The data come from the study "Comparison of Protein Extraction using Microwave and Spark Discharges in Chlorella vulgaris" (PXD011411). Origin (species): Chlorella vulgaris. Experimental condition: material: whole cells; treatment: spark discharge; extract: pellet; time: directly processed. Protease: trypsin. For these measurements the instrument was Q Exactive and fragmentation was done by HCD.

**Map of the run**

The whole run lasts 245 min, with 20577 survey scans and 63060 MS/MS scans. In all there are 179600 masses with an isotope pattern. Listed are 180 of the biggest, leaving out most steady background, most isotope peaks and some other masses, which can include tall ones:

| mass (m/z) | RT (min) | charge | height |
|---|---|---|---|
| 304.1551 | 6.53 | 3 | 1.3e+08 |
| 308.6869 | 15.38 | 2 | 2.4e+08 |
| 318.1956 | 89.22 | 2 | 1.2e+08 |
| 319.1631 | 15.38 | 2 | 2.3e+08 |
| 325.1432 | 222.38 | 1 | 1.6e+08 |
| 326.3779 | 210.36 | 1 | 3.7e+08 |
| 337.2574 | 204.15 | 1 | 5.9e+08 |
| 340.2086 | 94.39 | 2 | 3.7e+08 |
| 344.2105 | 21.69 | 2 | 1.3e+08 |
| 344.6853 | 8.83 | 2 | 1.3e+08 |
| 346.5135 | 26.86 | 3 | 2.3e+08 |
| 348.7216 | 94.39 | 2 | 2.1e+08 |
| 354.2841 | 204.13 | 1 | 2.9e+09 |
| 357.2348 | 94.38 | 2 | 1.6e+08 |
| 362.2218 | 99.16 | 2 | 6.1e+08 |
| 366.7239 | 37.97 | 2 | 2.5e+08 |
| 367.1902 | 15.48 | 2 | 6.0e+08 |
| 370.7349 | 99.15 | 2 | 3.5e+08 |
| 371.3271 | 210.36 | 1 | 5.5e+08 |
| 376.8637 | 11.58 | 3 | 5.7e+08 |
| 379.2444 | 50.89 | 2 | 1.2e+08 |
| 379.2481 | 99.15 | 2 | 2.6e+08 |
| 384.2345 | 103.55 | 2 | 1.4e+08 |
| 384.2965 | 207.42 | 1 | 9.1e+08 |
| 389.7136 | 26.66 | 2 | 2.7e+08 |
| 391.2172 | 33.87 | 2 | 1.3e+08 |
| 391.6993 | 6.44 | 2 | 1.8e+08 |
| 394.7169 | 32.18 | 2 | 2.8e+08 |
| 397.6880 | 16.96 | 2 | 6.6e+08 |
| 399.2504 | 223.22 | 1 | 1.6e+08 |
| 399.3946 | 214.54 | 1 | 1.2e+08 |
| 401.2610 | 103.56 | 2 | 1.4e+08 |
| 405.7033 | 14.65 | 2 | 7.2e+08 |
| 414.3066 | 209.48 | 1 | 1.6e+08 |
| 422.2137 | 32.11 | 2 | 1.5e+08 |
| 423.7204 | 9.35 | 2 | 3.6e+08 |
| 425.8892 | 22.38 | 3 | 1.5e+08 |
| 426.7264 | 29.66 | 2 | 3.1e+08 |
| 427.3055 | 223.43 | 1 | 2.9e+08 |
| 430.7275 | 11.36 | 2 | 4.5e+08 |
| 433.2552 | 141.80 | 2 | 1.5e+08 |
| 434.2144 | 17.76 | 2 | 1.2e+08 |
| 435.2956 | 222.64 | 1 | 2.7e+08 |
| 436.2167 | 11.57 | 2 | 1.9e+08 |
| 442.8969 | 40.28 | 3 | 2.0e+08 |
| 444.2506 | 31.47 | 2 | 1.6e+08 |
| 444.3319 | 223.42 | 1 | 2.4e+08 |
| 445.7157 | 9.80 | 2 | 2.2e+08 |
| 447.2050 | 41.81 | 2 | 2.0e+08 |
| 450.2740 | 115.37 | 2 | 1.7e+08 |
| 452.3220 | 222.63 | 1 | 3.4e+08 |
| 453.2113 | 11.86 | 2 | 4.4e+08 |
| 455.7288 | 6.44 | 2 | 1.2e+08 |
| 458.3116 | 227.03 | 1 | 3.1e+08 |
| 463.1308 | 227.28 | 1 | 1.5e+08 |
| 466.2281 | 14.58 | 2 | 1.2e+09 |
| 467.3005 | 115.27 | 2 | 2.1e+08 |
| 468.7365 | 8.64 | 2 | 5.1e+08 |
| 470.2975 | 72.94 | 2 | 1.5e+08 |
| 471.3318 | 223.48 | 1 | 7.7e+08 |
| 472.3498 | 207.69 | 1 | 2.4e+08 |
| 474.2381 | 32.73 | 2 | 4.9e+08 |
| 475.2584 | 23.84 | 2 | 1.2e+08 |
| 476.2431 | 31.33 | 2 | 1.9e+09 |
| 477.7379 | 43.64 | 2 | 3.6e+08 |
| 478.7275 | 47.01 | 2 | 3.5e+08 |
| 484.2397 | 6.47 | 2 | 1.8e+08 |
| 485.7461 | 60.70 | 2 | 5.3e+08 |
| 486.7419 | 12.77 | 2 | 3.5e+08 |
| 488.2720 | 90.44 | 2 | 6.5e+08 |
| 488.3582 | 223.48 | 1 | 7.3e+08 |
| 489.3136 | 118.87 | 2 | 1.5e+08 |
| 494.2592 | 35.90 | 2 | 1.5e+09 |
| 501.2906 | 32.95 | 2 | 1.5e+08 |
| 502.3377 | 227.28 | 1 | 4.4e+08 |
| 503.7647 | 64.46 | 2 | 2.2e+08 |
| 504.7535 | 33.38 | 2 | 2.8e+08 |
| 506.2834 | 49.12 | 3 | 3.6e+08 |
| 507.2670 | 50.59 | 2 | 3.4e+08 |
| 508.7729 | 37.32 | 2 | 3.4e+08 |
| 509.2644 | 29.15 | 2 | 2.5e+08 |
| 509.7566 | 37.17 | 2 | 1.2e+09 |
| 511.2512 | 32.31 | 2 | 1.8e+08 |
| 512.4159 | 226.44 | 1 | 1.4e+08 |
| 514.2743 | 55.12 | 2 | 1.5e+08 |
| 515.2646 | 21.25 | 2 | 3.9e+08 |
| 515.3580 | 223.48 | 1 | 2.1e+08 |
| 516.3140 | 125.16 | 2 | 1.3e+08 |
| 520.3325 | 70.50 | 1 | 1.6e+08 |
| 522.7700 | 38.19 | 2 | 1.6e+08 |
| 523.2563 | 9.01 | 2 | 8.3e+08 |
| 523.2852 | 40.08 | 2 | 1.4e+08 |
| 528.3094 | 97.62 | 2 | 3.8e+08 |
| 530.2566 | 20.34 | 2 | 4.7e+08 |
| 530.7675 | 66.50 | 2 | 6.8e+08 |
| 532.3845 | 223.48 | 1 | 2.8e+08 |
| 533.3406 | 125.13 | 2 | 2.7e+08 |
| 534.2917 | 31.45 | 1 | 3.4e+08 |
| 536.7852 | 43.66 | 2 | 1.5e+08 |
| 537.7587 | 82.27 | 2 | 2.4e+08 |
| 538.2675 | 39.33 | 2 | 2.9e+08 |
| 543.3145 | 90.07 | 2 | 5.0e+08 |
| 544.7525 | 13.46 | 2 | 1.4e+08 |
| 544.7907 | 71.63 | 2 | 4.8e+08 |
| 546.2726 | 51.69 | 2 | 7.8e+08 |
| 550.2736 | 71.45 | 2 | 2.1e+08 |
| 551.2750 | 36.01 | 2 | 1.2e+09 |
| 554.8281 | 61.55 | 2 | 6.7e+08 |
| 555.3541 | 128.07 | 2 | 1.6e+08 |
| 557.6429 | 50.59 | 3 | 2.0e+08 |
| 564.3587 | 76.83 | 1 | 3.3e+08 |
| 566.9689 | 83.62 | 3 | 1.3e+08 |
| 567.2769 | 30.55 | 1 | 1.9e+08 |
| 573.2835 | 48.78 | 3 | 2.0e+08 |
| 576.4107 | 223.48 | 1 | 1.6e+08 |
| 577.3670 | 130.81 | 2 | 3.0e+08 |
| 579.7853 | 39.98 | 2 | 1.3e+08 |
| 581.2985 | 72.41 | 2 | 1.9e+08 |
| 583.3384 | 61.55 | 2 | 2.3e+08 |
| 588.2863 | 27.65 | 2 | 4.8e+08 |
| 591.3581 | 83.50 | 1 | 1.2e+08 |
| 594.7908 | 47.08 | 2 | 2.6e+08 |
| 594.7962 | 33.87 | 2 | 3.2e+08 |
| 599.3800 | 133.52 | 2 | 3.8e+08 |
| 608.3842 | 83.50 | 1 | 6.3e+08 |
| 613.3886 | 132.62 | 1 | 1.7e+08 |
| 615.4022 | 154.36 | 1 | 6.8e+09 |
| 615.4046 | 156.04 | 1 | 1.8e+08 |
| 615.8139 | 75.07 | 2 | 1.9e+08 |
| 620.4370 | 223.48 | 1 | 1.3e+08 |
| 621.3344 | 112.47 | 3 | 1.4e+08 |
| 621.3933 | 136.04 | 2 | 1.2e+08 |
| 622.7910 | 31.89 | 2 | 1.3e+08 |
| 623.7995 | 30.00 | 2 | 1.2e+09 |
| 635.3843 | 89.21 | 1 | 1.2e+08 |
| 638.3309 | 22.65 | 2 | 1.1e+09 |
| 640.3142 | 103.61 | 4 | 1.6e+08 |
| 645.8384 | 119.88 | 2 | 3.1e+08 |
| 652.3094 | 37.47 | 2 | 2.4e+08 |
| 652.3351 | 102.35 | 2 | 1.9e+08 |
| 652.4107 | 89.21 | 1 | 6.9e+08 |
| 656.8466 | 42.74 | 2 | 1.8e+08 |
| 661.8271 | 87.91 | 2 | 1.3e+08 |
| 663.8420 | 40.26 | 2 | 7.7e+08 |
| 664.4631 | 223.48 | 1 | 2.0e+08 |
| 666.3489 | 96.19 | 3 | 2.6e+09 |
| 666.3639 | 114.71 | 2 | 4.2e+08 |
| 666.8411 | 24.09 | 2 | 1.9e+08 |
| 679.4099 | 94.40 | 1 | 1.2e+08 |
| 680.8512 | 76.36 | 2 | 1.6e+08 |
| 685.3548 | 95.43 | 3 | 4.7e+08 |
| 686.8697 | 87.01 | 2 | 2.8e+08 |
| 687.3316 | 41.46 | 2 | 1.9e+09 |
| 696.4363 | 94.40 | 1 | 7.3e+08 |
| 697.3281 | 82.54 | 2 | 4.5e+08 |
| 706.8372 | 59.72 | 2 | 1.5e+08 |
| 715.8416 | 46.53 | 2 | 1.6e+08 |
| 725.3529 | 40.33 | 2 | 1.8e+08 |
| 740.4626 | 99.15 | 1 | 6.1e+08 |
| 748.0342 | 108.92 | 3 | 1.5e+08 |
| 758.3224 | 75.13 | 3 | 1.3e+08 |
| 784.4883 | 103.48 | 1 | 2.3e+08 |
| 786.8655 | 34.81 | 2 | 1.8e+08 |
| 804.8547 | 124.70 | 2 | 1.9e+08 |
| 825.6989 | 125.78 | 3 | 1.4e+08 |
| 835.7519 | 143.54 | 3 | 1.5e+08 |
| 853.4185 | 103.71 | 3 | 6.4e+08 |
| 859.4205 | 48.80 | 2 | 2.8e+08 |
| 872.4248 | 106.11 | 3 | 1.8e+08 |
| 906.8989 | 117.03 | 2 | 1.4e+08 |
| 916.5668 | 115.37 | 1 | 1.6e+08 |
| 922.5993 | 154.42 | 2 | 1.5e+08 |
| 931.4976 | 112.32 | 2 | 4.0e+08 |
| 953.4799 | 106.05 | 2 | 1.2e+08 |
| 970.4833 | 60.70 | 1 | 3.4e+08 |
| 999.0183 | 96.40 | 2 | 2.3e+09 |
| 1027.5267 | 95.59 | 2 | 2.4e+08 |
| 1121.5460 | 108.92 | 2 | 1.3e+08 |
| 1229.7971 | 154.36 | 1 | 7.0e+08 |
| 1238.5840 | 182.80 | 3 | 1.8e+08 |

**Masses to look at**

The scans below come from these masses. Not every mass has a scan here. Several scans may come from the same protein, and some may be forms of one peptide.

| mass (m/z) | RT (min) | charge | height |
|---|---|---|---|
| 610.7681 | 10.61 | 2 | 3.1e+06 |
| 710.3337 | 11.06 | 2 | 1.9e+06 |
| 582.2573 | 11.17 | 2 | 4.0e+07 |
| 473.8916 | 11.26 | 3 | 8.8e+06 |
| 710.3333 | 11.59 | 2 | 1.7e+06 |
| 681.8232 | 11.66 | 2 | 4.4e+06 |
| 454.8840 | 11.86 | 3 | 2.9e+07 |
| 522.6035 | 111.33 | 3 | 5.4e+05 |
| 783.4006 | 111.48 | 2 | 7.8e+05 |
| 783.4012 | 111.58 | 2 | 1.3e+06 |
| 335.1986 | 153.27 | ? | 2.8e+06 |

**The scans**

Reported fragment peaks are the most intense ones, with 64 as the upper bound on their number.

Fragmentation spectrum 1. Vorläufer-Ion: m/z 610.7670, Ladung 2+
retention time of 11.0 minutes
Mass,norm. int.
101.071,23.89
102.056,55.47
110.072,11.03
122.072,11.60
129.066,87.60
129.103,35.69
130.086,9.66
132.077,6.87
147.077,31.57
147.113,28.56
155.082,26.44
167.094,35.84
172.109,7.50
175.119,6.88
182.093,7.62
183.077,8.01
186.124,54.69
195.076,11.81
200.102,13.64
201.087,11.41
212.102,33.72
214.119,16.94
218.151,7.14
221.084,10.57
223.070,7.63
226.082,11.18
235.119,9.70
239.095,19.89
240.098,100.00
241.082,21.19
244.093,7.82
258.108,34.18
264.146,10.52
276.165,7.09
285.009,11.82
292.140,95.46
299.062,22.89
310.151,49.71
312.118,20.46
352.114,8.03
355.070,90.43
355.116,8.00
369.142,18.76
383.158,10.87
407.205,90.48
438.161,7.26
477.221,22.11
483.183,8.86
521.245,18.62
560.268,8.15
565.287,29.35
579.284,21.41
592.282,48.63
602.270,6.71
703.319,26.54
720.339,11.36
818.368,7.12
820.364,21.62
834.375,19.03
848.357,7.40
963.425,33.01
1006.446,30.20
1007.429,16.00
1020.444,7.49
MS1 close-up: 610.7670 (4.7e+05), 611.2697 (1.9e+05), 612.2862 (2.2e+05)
Explained peaks: 310.15: y2, 407.21: y3, 521.25: y4, 592.28: y5, 720.34: y6, 834.38: y7, 963.43: y8, 258.11: b2, 292.14: y2-H2O, 703.32: y6-NH3, 240.10: b2-H2O, 241.08: b2-NH3, 369.14: b3-H2O, 483.18: b4-H2O, 102.06: a1, 477.22: int(ANPH[Carbamidomethyl]), 101.07: imm(Q), 110.07: imm(H)
Rank 1: EQENQANPH[Carbamidomethyl]P
Confidence: 0.75
Lower-ranked matches: -
From: Uncharacterized protein (D9Q98_002316, A0A9D4TW54), if the peptide is right

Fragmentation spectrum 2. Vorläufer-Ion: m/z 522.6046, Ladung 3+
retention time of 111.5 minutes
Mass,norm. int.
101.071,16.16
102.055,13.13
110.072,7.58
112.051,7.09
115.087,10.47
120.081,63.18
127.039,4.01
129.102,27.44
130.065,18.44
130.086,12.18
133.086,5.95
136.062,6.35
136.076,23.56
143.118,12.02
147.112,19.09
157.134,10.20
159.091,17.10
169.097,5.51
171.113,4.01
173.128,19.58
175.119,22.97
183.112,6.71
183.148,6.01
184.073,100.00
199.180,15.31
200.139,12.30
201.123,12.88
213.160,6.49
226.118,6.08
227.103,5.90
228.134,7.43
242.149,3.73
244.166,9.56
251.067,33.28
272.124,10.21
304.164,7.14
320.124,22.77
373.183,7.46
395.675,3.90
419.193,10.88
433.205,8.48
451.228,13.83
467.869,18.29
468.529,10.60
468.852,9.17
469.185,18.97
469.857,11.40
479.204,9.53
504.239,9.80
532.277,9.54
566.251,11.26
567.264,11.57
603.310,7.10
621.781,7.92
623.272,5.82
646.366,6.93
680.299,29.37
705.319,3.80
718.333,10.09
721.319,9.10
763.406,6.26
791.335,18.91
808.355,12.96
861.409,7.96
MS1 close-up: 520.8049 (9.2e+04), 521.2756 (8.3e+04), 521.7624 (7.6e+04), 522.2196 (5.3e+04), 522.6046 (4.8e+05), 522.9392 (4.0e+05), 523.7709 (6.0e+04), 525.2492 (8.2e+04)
Explained peaks: 175.12: y1, 304.16: y2, 451.23: y3, 226.12: y3 2+, 566.25: y4, 623.27: y5, 680.30: y6, 808.36: y7, 791.34: y7-NH3, 395.68: y7-H2O 2+, 718.33: y13-NH3 2+, 199.18: a2, 320.12: int(DGF), 419.19: int(DGFV), 433.21: int(IDGF), 101.07: imm(Q), 102.06: imm(E), 120.08: imm(F)
Rank 1: IIDGFVLQGGDFER
Confidence: 0.99
Lower-ranked matches: -
From: Peptidyl-prolyl cis-trans isomerase (D9Q98_000677, A0A9D4TYV6)

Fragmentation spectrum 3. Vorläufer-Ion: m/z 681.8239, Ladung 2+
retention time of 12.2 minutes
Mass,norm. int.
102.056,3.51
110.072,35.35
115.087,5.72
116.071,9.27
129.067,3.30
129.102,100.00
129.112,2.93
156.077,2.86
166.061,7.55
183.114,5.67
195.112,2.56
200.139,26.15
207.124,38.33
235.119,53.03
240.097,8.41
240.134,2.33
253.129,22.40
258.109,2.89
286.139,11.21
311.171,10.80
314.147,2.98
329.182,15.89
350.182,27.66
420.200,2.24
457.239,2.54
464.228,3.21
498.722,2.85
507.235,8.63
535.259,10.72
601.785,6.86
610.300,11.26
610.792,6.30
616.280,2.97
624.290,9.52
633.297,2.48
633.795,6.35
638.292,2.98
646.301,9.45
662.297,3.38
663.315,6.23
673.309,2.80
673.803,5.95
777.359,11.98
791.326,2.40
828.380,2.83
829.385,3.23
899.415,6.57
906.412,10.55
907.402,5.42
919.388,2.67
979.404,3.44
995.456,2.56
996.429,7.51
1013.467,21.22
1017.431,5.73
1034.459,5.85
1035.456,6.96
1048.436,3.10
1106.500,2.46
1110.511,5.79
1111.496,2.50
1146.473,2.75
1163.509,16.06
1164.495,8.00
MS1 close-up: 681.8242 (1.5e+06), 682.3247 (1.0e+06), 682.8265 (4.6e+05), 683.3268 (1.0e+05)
Explained peaks: 116.07: y1, 253.13: y2, 350.18: y3, 464.23: y4, 535.26: y5, 663.32: y6, 777.36: y7, 906.41: y8, 1034.46: y9, 1163.51: y10, 646.30: y11 2+, 200.14: b2, 329.18: b3, 457.24: b4, 828.38: b7, 899.42: b8, 1013.47: b9, 507.24: b9 2+, 1110.51: b10, 624.29: b11 2+, 235.12: y2-H2O, 1017.43: y9-NH3, 1146.47: y10-NH3, 183.11: b2-NH3, 311.17: b3-H2O, 995.46: b9-H2O, 996.43: b9-NH3, 498.72: b9-NH3 2+, 673.31: prec-NH3 2+, 240.10: int(EQ-H2O), 258.11: int(EQ), 314.15: int(NQA), 420.20: int(ANPH), 102.06: imm(E), 110.07: imm(H), 1035.46: y9 M+1
Rank 1: AKEQENQANPHP
Confidence: 0.99
Lower-ranked matches: -
From: Uncharacterized protein (D9Q98_002316, A0A9D4TW54)

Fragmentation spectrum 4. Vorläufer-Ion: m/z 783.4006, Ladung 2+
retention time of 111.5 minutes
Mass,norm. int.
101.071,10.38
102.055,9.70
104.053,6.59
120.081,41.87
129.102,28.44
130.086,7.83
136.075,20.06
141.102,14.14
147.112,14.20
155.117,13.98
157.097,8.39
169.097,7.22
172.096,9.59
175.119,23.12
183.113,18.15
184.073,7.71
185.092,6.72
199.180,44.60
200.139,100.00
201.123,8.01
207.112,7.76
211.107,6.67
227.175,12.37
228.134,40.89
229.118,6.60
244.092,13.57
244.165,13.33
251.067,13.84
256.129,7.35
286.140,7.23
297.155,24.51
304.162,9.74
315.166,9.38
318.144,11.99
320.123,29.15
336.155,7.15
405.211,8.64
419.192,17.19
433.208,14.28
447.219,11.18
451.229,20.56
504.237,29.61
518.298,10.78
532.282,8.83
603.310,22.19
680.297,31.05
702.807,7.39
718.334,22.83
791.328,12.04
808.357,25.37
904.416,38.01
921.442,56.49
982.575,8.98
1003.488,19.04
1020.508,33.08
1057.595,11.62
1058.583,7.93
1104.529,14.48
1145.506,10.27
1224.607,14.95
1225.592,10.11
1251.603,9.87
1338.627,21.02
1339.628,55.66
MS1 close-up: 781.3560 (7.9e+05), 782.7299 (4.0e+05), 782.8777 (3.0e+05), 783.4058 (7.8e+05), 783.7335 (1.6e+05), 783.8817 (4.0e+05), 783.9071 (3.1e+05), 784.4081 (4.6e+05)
The same neutral mass as scan 2, in a different charge state and at about the same time. Shared peaks include that scan's y1, y2, y3, y6 and y7.
Explained peaks: 175.12: y1, 304.16: y2, 451.23: y3, 680.30: y6, 808.36: y7, 921.44: y8, 1020.51: y9, 1224.61: y11, 1339.63: y12, 227.18: b2, 791.33: y7-NH3, 904.42: y8-NH3, 1003.49: y9-NH3, 199.18: a2, 286.14: int(IDG), 320.12: int(DGF), 419.19: int(DGFV), 433.21: int(IDGF), 101.07: imm(Q), 102.06: imm(E), 120.08: imm(F)
Rank 1: IIDGFVLQGGDFER
Confidence: 0.99
Lower-ranked matches: -
From: Peptidyl-prolyl cis-trans isomerase (D9Q98_000677, A0A9D4TYV6)

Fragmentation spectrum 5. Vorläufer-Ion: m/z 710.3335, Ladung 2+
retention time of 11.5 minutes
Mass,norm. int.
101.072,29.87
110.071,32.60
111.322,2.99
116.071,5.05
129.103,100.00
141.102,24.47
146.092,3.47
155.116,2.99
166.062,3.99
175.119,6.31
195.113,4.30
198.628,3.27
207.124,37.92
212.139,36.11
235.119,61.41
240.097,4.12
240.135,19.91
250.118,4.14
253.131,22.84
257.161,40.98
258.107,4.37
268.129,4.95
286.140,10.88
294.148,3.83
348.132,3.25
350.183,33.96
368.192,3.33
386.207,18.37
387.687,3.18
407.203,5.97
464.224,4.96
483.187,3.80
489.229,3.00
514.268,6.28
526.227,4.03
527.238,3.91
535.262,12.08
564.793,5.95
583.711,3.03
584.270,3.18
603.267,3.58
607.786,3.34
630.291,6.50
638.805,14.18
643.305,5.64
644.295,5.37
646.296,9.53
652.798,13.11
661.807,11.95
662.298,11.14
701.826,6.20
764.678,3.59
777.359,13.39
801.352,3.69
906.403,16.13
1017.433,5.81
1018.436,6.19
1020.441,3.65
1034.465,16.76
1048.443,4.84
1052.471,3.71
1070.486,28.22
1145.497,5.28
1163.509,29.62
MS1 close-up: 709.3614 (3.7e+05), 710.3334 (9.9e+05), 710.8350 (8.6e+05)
Relative to scan 3, this peptide measures about 57.02 Da heavier. The peaks in common include scan 3's y3, y4, y5, y7, y8, y9, y10 and y11 2+. Moved by the same mass, divided by the ion's charge: scan 3's b2 to 257.16, b3 to 386.21, b4 to 514.27, b9 to 1070.49, b11 2+ to 652.80.
Explained peaks: 116.07: y1, 253.13: y2, 350.18: y3, 464.22: y4, 535.26: y5, 777.36: y7, 906.40: y8, 1034.47: y9, 1163.51: y10, 646.30: y11 2+, 257.16: b2, 386.21: b3, 514.27: b4, 643.31: b5, 1070.49: b9, 584.27: b10 2+, 652.80: b11 2+, 235.12: y2-H2O, 1017.43: y9-NH3, 1145.50: y10-H2O, 240.14: b2-NH3, 368.19: b3-H2O, 1052.47: b9-H2O, 527.24: b9-NH3 2+, 644.30: b11-NH3 2+, 101.07: a1, 701.83: prec-NH3 2+, 240.10: int(EQ-H2O), 258.11: int(EQ), 110.07: imm(H), 1018.44: y9-NH3 M+1
Rank 1: [Carbamidomethyl]-AKEQENQANPHP
Confidence: 0.65
Lower-ranked matches: AK[Carbamidomethyl]EQENQANPHP [0.05]
Positional isomers that this scan does not fully resolve.
From: Uncharacterized protein (D9Q98_002316, A0A9D4TW54), if the peptide is right

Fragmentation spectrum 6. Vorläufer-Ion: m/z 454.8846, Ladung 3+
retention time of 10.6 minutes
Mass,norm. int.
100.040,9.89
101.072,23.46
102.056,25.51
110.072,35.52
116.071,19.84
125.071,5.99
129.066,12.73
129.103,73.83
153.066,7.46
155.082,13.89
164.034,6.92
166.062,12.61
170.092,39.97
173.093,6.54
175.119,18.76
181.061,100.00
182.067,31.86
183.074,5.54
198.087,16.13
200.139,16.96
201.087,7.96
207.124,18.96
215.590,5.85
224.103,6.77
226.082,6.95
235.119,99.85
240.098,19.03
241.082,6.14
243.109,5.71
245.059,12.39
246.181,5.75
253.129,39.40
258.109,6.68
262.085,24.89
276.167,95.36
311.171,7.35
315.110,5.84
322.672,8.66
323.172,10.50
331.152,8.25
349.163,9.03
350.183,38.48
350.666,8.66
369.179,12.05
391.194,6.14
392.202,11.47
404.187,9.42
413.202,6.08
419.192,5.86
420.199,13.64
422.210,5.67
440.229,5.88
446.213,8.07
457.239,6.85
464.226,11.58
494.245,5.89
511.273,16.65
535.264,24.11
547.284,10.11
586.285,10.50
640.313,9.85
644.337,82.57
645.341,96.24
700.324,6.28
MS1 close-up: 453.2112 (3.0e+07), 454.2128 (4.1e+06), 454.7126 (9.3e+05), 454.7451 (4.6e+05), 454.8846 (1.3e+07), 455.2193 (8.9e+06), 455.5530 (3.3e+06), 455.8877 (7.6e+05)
Same neutral mass as scan 3, at another charge, but 2 min earlier. Recurring here: that scan's b2, b4, y1, y2, y3, y4 and y5.
Explained peaks: 116.07: y1, 253.13: y2, 350.18: y3, 464.23: y4, 535.26: y5, 200.14: b2, 457.24: b4, 586.29: b5, 700.32: b6, 350.67: b6 2+, 235.12: y2-H2O, 446.21: y4-H2O, 224.10: y4-NH3 2+, 311.17: b3-H2O, 101.07: imm(Q), 102.06: imm(E), 110.07: imm(H)
Rank 1: AKEQENQANPHP
Confidence: 0.99
Lower-ranked matches: -
From: Uncharacterized protein (D9Q98_002316, A0A9D4TW54)

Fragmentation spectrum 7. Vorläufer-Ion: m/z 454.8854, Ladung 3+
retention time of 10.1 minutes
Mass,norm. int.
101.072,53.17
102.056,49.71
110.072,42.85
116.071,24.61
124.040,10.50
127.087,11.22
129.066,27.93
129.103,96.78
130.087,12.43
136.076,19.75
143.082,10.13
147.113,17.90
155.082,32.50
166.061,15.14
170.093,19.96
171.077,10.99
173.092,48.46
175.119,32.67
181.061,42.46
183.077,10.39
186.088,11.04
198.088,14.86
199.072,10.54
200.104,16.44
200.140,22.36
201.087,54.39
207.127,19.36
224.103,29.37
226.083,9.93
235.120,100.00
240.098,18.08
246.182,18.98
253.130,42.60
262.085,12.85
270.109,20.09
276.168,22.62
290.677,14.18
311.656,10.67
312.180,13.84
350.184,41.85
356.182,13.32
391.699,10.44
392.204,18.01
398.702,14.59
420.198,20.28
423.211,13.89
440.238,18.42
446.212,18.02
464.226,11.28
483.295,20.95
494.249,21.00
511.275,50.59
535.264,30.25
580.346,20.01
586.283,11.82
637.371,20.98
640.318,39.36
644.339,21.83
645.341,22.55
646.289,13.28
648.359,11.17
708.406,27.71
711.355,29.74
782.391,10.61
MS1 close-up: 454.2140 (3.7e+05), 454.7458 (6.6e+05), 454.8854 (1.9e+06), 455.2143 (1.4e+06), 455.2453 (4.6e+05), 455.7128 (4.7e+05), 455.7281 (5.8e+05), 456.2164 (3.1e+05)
Same neutral mass as scan 3, in a different charge state, but 2 min earlier. Shared peaks include that scan's b2, y1, y2, y3, y4 and y5.
Explained peaks: 116.07: y1, 253.13: y2, 350.18: y3, 464.23: y4, 535.26: y5, 200.14: b2, 586.28: b5, 235.12: y2-H2O, 224.10: y4-NH3 2+, 101.07: imm(Q), 102.06: imm(E), 110.07: imm(H)
Rank 1: AKEQENQANPHP
Confidence: 0.99
Lower-ranked matches: -
From: Uncharacterized protein (D9Q98_002316, A0A9D4TW54)
Likely also present: GAAAEAQHR, 2+, precursor 455.73. Ions: 129.07: b2, 175.12: y1, 200.10: b3, 312.18: y2, 440.24: y3, 511.28: y4, 640.32: y5, 711.36: y6, 782.39: y7

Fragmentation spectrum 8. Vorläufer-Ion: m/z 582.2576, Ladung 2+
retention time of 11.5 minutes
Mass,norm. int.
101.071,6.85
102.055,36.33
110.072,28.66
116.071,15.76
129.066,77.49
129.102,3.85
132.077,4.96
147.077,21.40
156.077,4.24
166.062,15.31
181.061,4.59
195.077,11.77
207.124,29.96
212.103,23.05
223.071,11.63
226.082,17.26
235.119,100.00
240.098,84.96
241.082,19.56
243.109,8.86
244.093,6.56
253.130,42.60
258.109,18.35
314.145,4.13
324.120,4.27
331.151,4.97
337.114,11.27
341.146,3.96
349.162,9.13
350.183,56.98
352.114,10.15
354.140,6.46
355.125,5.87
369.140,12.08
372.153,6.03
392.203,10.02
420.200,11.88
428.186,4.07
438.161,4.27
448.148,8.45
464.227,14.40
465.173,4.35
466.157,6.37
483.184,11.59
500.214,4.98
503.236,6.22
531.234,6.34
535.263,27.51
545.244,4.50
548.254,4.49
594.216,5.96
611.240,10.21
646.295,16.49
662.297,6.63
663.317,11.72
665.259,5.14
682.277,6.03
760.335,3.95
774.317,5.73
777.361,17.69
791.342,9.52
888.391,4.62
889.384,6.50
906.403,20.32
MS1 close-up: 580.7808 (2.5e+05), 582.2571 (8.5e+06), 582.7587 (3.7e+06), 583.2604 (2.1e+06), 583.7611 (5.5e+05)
Compared with scan 6, the neutral mass is about 199.13 Da lighter. The peaks in common include that scan's y1, y2, y3, y4 and y5. Shifted by that mass: scan 6's b4 to 258.11 (b2 here).
Explained peaks: 116.07: y1, 253.13: y2, 350.18: y3, 464.23: y4, 535.26: y5, 663.32: y6, 777.36: y7, 906.40: y8, 258.11: b2, 235.12: y2-H2O, 646.30: y6-NH3, 760.34: y7-NH3, 888.39: y8-H2O, 889.38: y8-NH3, 240.10: b2-H2O, 241.08: b2-NH3, 369.14: b3-H2O, 483.18: b4-H2O, 611.24: b5-H2O, 682.28: b6-H2O, 102.06: a1, 212.10: int(NP), 226.08: int(EN-H2O), 243.11: int(NQ), 244.09: int(EN), 314.15: int(NQA), 349.16: int(NPH), 354.14: int(QEN-H2O), 372.15: int(QEN), 420.20: int(ANPH), 428.19: int(NQAN), 500.21: int(QENQ), 101.07: imm(Q), 110.07: imm(H)
Rank 1: EQENQANPHP
Confidence: 0.99
Lower-ranked matches: -
From: Uncharacterized protein (D9Q98_002316, A0A9D4TW54)

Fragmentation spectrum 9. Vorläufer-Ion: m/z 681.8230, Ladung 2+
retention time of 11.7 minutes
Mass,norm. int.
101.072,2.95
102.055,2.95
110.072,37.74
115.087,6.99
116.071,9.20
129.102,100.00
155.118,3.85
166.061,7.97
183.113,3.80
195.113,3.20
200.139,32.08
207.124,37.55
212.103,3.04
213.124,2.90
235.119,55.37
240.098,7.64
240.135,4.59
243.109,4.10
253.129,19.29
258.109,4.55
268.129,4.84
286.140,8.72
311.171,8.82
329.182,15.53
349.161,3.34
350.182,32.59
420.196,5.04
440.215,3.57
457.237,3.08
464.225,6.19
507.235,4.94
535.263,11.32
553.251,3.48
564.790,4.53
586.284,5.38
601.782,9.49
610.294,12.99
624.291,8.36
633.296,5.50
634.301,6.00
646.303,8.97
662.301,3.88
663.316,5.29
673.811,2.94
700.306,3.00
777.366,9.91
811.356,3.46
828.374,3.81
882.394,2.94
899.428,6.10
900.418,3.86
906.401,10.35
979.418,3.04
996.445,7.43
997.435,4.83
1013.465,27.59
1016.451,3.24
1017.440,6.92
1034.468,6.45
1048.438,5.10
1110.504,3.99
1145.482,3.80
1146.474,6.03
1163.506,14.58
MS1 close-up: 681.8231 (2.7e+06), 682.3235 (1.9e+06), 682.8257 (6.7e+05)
The same neutral mass as scan 6, at another charge. The peaks in common include scan 6's b2, b4, b5, y1, y2, y3, y4 and y5.
Explained peaks: 116.07: y1, 253.13: y2, 350.18: y3, 464.23: y4, 535.26: y5, 663.32: y6, 777.37: y7, 906.40: y8, 1034.47: y9, 1163.51: y10, 646.30: y11 2+, 200.14: b2, 329.18: b3, 457.24: b4, 586.28: b5, 828.37: b7, 899.43: b8, 1013.47: b9, 507.24: b9 2+, 1110.50: b10, 624.29: b11 2+, 235.12: y2-H2O, 1016.45: y9-H2O, 1017.44: y9-NH3, 1145.48: y10-H2O, 1146.47: y10-NH3, 183.11: b2-NH3, 311.17: b3-H2O, 440.22: b4-NH3, 811.36: b7-NH3, 882.39: b8-NH3, 996.45: b9-NH3, 212.10: int(NP), 240.10: int(EQ-H2O), 243.11: int(NQ), 258.11: int(EQ), 349.16: int(NPH), 420.20: int(ANPH), 101.07: imm(Q), 102.06: imm(E), 110.07: imm(H)
Rank 1: AKEQENQANPHP
Confidence: 0.99
Lower-ranked matches: -
From: Uncharacterized protein (D9Q98_002316, A0A9D4TW54)

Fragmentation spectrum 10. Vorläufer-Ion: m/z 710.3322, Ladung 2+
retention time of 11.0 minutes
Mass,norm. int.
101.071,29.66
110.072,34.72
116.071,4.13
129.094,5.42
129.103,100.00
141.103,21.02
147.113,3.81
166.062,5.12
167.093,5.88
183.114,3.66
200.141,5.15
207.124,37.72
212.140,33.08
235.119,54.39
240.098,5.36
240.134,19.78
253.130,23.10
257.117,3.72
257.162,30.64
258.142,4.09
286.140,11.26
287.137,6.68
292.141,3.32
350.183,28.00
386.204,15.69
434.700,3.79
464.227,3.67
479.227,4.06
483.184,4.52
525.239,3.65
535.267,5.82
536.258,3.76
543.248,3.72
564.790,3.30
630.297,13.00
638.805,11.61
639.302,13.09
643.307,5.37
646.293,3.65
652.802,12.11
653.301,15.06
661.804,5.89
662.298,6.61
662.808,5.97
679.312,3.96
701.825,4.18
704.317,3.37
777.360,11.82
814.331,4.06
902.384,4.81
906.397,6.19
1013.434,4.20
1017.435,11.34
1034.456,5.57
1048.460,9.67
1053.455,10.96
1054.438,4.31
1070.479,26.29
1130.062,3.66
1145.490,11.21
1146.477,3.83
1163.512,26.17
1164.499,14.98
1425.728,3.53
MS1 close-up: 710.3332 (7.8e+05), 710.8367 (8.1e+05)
Relative to scan 7, this peptide measures about 57.02 Da heavier. Recurring here: scan 7's y1, y2, y3, y4 and y5. Shifted by that mass: that scan's b2 to 257.16, b5 to 643.31.
Explained peaks: 116.07: y1, 253.13: y2, 350.18: y3, 464.23: y4, 535.27: y5, 777.36: y7, 906.40: y8, 1034.46: y9, 1163.51: y10, 646.29: y11 2+, 257.16: b2, 386.20: b3, 643.31: b5, 1070.48: b9, 652.80: b11 2+, 235.12: y2-H2O, 1017.44: y9-NH3, 1145.49: y10-H2O, 1146.48: y10-NH3, 240.13: b2-NH3, 434.70: b7-NH3 2+, 1053.46: b9-NH3, 101.07: a1, 701.83: prec-NH3 2+, 110.07: imm(H), 653.30: b11 2+ M+1
Rank 1: [Carbamidomethyl]-AKEQENQANPHP
Confidence: 0.55
Lower-ranked matches: AK[Carbamidomethyl]EQENQANPHP [0.15]
Positional isomers that this scan does not fully resolve.
From: Uncharacterized protein (D9Q98_002316, A0A9D4TW54), if the peptide is right

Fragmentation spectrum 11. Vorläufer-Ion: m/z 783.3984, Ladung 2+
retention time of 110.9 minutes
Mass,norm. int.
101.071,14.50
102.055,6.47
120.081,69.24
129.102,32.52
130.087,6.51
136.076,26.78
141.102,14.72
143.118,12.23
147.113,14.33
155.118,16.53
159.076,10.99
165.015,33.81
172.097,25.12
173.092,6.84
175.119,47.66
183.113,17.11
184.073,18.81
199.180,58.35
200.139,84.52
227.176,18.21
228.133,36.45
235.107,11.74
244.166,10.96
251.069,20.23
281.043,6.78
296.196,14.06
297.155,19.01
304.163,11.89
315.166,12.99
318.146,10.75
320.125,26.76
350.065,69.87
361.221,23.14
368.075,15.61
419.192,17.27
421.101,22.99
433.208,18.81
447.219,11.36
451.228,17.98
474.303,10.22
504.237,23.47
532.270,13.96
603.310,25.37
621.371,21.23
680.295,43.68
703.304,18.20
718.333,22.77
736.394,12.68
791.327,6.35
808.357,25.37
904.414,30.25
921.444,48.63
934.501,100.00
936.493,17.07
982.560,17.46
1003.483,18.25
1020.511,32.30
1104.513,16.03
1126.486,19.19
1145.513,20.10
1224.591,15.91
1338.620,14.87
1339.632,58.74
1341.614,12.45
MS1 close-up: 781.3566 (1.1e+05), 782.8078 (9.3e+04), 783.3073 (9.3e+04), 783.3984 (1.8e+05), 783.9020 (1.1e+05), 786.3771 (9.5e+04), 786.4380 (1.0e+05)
The same precursor as scan 4. Recurring here: scan 4's y2, y3, y6, y7, y8, y9, y11 and y12.
Explained peaks: 175.12: y1, 304.16: y2, 451.23: y3, 680.30: y6, 808.36: y7, 921.44: y8, 1020.51: y9, 1224.59: y11, 1339.63: y12, 227.18: b2, 791.33: y7-NH3, 904.41: y8-NH3, 1003.48: y9-NH3, 199.18: a2, 320.13: int(DGF), 419.19: int(DGFV), 433.21: int(IDGF), 101.07: imm(Q), 102.06: imm(E), 120.08: imm(F)
Rank 1: IIDGFVLQGGDFER
Confidence: 0.99
Lower-ranked matches: -
From: Peptidyl-prolyl cis-trans isomerase (D9Q98_000677, A0A9D4TYV6)

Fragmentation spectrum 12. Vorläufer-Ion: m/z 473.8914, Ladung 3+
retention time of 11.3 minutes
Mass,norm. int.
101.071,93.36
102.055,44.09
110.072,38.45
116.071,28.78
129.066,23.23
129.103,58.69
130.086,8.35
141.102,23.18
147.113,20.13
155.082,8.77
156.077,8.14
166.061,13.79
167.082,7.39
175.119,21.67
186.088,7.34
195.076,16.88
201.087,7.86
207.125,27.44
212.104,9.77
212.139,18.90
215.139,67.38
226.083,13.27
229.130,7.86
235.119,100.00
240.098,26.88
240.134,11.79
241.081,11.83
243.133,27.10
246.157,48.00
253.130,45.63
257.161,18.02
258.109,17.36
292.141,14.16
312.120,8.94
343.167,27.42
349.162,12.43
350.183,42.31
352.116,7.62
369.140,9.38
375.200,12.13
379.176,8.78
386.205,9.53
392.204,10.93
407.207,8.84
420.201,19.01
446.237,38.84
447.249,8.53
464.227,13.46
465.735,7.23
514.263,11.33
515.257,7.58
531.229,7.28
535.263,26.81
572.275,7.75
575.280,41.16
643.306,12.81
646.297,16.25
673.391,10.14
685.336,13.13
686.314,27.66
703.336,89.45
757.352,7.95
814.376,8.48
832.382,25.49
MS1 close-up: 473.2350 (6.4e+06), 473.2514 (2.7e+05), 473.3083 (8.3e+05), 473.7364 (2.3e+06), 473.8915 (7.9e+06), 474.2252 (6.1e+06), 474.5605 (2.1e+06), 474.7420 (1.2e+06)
Against scan 7, the neutral mass is about 57.02 Da heavier. The peaks in common include scan 7's y1, y2, y3, y4 and y5. Moved by the same mass: that scan's b2 to 257.16, b5 to 643.31.
Explained peaks: 116.07: y1, 253.13: y2, 350.18: y3, 464.23: y4, 535.26: y5, 129.07: b1, 257.16: b2, 386.21: b3, 514.26: b4, 643.31: b5, 757.35: b6, 379.18: b6 2+, 235.12: y2-H2O, 240.13: b2-NH3, 101.07: a1, 349.16: int(NPH), 420.20: int(ANPH), 102.06: imm(E), 110.07: imm(H)
Rank 1: [Carbamidomethyl]-AKEQENQANPHP
Confidence: 0.55
Lower-ranked matches: AK[Carbamidomethyl]EQENQANPHP [0.30]
Positional isomers that this scan does not fully resolve.
From: Uncharacterized protein (D9Q98_002316, A0A9D4TW54)

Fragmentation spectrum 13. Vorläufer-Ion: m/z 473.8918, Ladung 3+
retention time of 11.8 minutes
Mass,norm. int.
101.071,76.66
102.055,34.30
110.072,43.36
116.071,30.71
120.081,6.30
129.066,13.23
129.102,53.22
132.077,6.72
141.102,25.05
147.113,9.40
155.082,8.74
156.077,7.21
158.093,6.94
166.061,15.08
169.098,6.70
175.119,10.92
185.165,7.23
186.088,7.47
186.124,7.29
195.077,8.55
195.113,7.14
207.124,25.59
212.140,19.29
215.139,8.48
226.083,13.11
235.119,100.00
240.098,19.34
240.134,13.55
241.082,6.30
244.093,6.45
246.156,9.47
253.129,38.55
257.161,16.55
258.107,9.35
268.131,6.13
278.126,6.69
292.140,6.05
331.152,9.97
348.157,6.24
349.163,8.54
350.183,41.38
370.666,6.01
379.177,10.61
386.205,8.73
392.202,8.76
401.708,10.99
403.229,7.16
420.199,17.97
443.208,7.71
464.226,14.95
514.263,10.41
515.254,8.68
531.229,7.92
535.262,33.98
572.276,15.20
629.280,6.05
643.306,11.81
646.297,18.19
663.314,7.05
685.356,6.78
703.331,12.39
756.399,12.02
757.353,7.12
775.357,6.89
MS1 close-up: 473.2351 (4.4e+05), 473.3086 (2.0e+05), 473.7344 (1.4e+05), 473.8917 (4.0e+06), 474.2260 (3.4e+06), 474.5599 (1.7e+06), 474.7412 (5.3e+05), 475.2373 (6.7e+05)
Explained peaks: 116.07: y1, 253.13: y2, 350.18: y3, 464.23: y4, 535.26: y5, 663.31: y6, 129.07: b1, 257.16: b2, 386.21: b3, 514.26: b4, 643.31: b5, 757.35: b6, 379.18: b6 2+, 443.21: b7 2+, 235.12: y2-H2O, 240.13: b2-NH3, 120.08: b2-H2O 2+, 370.67: b6-NH3 2+, 101.07: a1, 158.09: int(AN-CO), 186.09: int(AN), 226.08: int(EN-H2O), 240.10: int(EQ-H2O), 244.09: int(EN), 258.11: int(EQ), 349.16: int(NPH), 420.20: int(ANPH), 102.06: imm(E), 110.07: imm(H)
Rank 1: [Carbamidomethyl]-AKEQENQANPHP
Confidence: 0.50
Lower-ranked matches: AK[Carbamidomethyl]EQENQANPHP [0.40]
Positional isomers that this scan does not fully resolve.
From: Uncharacterized protein (D9Q98_002316, A0A9D4TW54)

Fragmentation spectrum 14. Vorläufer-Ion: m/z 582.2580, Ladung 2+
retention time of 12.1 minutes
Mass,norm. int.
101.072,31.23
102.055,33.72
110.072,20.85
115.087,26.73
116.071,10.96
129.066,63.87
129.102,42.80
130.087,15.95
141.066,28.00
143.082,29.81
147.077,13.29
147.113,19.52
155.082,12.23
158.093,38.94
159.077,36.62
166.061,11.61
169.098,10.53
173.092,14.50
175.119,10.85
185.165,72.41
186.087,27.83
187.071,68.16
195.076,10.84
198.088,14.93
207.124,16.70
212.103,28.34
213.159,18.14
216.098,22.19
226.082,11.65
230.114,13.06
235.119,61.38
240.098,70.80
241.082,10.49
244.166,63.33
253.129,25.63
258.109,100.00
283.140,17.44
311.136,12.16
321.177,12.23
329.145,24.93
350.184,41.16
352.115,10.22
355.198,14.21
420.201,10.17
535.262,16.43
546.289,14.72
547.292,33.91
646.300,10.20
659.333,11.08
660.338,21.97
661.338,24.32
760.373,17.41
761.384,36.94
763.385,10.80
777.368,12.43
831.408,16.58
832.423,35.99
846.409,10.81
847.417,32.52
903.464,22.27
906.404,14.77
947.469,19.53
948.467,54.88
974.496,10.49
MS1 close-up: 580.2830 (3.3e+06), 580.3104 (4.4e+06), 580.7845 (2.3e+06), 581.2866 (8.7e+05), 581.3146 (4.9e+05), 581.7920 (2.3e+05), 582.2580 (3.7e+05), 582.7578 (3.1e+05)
Same precursor as scan 8. The peaks in common include that scan's b2, y1, y2, y3, y5, y7 and y8.
Explained peaks: 116.07: y1, 253.13: y2, 350.18: y3, 535.26: y5, 777.37: y7, 906.40: y8, 258.11: b2, 235.12: y2-H2O, 646.30: y6-NH3, 240.10: b2-H2O, 241.08: b2-NH3, 102.06: a1, 230.11: a2, 283.14: int(ANP), 420.20: int(ANPH), 101.07: imm(Q), 110.07: imm(H)
Rank 1: EQENQANPHP
Confidence: 0.99
Lower-ranked matches: -
From: Uncharacterized protein (D9Q98_002316, A0A9D4TW54)

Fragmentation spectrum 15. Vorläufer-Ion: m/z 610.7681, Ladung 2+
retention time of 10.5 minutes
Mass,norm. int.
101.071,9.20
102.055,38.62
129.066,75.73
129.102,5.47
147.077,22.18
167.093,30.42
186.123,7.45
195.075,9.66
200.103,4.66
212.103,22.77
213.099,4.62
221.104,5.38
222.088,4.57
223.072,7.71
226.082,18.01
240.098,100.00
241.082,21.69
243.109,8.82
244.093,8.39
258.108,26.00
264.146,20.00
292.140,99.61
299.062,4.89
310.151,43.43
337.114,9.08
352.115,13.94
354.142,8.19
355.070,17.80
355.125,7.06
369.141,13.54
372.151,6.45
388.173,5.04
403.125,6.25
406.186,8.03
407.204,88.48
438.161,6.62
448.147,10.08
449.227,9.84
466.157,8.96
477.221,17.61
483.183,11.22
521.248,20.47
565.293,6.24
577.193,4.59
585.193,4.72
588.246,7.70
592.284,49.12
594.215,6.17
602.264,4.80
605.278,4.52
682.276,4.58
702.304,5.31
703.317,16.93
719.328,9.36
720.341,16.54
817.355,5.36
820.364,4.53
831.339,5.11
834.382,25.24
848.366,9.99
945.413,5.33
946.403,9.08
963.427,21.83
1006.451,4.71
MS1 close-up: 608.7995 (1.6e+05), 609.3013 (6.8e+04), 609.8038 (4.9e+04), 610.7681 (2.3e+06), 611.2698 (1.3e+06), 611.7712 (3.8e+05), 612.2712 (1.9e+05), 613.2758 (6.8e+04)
Compared with scan 14, the neutral mass is about 57.02 Da heavier. Recurring here: that scan's b2. Shifted by that mass: that scan's y2 to 310.15, y3 to 407.20, y5 to 592.28, y7 to 834.38, y8 to 963.43.
Explained peaks: 310.15: y2, 407.20: y3, 521.25: y4, 592.28: y5, 720.34: y6, 834.38: y7, 963.43: y8, 258.11: b2, 292.14: y2-H2O, 703.32: y6-NH3, 817.36: y7-NH3, 945.41: y8-H2O, 946.40: y8-NH3, 240.10: b2-H2O, 241.08: b2-NH3, 369.14: b3-H2O, 483.18: b4-H2O, 682.28: b6-H2O, 102.06: a1, 200.10: int(QA), 212.10: int(NP), 226.08: int(EN-H2O), 243.11: int(NQ), 244.09: int(EN), 354.14: int(QEN-H2O), 372.15: int(QEN), 406.19: int(NPH[Carbamidomethyl]), 477.22: int(ANPH[Carbamidomethyl]), 101.07: imm(Q)
Rank 1: EQENQANPH[Carbamidomethyl]P
Confidence: 0.75
Lower-ranked matches: -
From: Uncharacterized protein (D9Q98_002316, A0A9D4TW54), if the peptide is right

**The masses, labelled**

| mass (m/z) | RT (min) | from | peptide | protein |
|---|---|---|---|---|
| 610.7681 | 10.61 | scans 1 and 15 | EQENQANPH[Carbamidomethyl]P (uncertain) | Uncharacterized protein (A0A9D4TW54), if the peptide is right |
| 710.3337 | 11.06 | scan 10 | [Carbamidomethyl]-AKEQENQANPHP (uncertain) | Uncharacterized protein (A0A9D4TW54), if the peptide is right |
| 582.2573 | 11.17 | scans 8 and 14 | EQENQANPHP | Uncharacterized protein (A0A9D4TW54) |
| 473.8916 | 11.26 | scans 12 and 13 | [Carbamidomethyl]-AKEQENQANPHP (site uncertain) | Uncharacterized protein (A0A9D4TW54) |
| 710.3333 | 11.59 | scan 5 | [Carbamidomethyl]-AKEQENQANPHP (uncertain) | Uncharacterized protein (A0A9D4TW54), if the peptide is right |
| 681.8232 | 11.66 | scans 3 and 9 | AKEQENQANPHP | Uncharacterized protein (A0A9D4TW54) |
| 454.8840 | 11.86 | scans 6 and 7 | AKEQENQANPHP | Uncharacterized protein (A0A9D4TW54) |
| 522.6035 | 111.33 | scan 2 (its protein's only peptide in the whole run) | IIDGFVLQGGDFER | Peptidyl-prolyl cis-trans isomerase (A0A9D4TYV6) (rests on one peptide) |
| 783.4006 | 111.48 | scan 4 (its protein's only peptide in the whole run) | IIDGFVLQGGDFER | Peptidyl-prolyl cis-trans isomerase (A0A9D4TYV6) (rests on one peptide) |
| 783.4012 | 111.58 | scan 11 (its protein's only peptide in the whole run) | IIDGFVLQGGDFER | Peptidyl-prolyl cis-trans isomerase (A0A9D4TYV6) (rests on one peptide) |
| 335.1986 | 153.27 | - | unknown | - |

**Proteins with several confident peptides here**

- Scans 3, 6, 7, 8, 9, 12, 13 and 14: 2 peptides of Uncharacterized protein (D9Q98_002316, A0A9D4TW54). These scans cover residues 90-101 of its 101 residues. Scans 1, 5, 10 and 15 may belong here too.